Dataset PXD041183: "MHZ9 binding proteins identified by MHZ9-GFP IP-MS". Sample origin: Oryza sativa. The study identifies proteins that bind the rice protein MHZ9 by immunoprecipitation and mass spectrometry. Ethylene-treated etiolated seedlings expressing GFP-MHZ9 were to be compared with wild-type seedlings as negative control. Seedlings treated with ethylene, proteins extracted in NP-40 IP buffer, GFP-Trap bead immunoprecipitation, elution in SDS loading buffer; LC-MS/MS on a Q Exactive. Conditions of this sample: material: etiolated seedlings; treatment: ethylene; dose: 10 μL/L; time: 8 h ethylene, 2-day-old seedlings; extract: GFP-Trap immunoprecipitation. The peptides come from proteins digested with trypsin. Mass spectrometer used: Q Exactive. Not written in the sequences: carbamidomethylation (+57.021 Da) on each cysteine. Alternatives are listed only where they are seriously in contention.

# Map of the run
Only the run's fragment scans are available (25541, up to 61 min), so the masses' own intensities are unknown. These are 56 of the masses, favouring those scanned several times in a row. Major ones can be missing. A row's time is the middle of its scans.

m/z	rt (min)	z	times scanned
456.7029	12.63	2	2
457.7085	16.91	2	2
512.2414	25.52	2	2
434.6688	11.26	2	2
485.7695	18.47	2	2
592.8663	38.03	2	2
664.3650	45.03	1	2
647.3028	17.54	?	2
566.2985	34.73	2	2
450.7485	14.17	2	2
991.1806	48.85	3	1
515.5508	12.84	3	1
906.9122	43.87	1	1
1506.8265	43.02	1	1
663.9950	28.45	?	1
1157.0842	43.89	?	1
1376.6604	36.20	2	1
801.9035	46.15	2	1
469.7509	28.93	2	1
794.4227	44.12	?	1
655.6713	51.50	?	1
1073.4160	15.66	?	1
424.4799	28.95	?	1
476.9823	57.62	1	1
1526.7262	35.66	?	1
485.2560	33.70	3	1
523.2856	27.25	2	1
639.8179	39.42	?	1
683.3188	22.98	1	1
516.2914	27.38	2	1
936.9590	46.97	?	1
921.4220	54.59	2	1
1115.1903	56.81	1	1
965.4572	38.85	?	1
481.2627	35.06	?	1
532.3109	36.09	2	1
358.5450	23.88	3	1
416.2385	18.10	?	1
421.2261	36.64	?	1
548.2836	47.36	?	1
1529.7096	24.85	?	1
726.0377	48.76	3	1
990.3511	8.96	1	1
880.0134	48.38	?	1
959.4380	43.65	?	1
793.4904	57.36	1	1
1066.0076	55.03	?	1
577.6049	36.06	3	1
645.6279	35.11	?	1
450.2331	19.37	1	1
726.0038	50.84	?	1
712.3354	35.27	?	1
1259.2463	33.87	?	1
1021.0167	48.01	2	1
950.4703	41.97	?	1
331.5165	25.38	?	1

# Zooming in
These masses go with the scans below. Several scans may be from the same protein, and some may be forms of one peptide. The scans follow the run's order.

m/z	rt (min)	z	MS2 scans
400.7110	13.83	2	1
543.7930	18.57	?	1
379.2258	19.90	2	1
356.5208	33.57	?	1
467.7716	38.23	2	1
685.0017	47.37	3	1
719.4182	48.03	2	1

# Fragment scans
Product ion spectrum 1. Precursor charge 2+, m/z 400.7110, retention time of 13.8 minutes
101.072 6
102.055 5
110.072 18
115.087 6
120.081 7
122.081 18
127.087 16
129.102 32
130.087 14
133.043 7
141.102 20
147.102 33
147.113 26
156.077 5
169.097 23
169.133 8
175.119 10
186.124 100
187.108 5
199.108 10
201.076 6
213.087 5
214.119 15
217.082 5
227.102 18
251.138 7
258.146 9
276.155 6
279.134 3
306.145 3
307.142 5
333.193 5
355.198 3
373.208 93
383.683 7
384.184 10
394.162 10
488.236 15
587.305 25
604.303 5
Peak labels:
102.055 → Imm-E
129.102 → y1-H2O
130.087 → y1-NH3
147.113 → y1
186.124 → a2
199.108 → PE-CO internal
213.087 → DP internal
214.119 → b2
227.102 → PE internal
258.146 → y2-H2O
276.155 → y2
355.198 → y3-H2O
373.208 → y3
488.236 → y4
587.305 → y5
Proposed peptide: NVVDPEK
ID confidence: very high
Runners-up: nothing close
Source protein: UDP-glucose 6-dehydrogenase 3 (UGD3, Q9AUV6) (or a close relative)

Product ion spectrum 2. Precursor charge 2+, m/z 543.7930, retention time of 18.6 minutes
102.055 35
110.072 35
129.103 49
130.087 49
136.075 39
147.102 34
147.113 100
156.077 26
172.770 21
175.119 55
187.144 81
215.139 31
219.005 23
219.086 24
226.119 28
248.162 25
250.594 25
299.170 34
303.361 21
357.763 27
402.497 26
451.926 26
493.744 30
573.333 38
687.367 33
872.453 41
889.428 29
Peak labels:
129.103 → y1-H2O
130.087 → y1-NH3
147.113 → y1
187.144 → a2
215.139 → b2
248.162 → y2
573.333 → y5
687.367 → y6
872.453 → y8
Proposed peptide: LTGQNPDLTK
ID confidence: high
Runners-up: nothing close
Source protein: Dual specificity protein phosphatase 4 (LOC_Os03g01750, Q10SY1)

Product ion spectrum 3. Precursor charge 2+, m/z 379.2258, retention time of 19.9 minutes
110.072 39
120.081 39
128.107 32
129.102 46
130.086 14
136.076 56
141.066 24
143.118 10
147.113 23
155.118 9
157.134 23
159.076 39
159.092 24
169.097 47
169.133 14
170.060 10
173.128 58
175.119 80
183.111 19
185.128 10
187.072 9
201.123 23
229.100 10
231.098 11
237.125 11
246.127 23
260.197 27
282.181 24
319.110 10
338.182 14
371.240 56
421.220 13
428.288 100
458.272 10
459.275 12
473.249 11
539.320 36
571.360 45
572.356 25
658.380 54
Peak labels: -
Proposed peptide: no peptide assigned

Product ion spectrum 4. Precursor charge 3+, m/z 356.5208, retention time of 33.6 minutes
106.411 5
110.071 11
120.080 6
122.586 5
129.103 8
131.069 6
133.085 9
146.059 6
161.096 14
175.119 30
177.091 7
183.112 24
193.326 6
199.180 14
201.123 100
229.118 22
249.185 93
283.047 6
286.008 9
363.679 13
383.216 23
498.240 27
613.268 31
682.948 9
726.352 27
Peak labels:
110.071 → Imm-H
175.119 → y1
201.123 → a2
229.118 → b2
363.679 → y6^2+
383.216 → y3
498.240 → y4
613.268 → y5
726.352 → y6
Proposed peptide: LDLLDDAHR
ID confidence: very high
Runners-up: nothing close
Source protein: Abscisic acid receptor PYL10 (PYL10, Q7XBY6)

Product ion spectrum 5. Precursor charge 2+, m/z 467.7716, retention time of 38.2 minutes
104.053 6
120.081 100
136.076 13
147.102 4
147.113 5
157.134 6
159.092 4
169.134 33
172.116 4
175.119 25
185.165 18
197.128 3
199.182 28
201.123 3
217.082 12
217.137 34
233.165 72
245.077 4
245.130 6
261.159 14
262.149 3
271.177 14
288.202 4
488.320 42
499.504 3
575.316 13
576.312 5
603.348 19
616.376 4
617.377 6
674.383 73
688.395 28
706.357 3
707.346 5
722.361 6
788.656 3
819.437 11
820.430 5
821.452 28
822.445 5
Peak labels:
120.081 → Imm-F
175.119 → y1
201.123 → TV internal
217.082 → DT internal
233.165 → a2
261.159 → b2
271.177 → y2-NH3
288.202 → y2
488.320 → y4
603.348 → y5
674.383 → y6
821.452 → y7
Proposed peptide: LFADTVIR
ID confidence: very high
Runners-up: nothing close
Source protein: Abscisic acid receptor PYL10 (PYL10, Q7XBY6)

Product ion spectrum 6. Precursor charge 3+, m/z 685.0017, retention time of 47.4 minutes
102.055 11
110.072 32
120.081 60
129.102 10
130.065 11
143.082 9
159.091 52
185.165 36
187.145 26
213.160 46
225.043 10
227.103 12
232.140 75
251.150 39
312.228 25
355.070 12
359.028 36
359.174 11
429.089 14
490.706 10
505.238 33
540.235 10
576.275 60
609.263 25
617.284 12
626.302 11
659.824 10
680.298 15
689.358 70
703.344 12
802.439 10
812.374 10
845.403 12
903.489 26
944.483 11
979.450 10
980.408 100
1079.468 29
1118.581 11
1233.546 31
Peak labels:
110.072 → Imm-H
143.082 → AA internal
232.140 → y2
490.706 → b11^2+
505.238 → y5
540.235 → b12^2+
576.275 → y6
609.263 → b6
617.284 → b14-H2O^2+
680.298 → b7
689.358 → y7
802.439 → y8
903.489 → y9
980.408 → b11
1079.468 → b12
1233.546 → b14-H2O
Proposed peptide: (+42.01)-ADATHAAADGGVATILASADGR
ID confidence: high
Runners-up: nothing close
Source protein: Probable nucleoredoxin 1-2 (Os03g0405900, Q7Y0F2)

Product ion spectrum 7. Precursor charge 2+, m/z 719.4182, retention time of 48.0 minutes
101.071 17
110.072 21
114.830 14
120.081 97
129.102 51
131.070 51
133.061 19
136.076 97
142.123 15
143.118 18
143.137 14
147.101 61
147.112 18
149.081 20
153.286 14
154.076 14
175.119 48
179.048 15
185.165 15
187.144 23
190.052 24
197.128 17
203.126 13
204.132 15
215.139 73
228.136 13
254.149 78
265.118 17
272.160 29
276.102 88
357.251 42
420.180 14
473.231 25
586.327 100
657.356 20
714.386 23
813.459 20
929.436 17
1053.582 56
Peak labels:
129.102 → y1-H2O
147.112 → y1
187.144 → a2
197.128 → b2-H2O
204.132 → y2
215.139 → b2
254.149 → b3-H2O
272.160 → b3
473.231 → y5
586.327 → y6
657.356 → y7
1053.582 → y11
Proposed peptide: ITGIPSLVAIGPDGK
ID confidence: very high
Runners-up: nothing close
Source protein: Probable nucleoredoxin 1-2 (Os03g0405900, Q7Y0F2)

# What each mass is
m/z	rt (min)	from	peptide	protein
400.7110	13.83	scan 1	NVVDPEK	UGD3 (or a close relative)
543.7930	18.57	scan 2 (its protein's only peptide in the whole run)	LTGQNPDLTK	Dual specificity protein phosphatase 4 (Q10SY1) (rests on one peptide)
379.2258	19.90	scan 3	no label	-
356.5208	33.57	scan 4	LDLLDDAHR	PYL10
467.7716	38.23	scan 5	LFADTVIR	PYL10
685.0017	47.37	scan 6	(+42.01)-ADATHAAADGGVATILASADGR	Os03g0405900
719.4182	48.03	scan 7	ITGIPSLVAIGPDGK	Os03g0405900

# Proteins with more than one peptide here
- Scans 4 and 5: 2 peptides of Abscisic acid receptor PYL10 (PYL10, Q7XBY6). These scans cover residues 114-122 and 173-180 of its 212 residues.
- Scans 6 and 7: 2 peptides of Probable nucleoredoxin 1-2 (Os03g0405900, Q7Y0F2). These scans cover residues 2-23 and 444-458 of its 581 residues.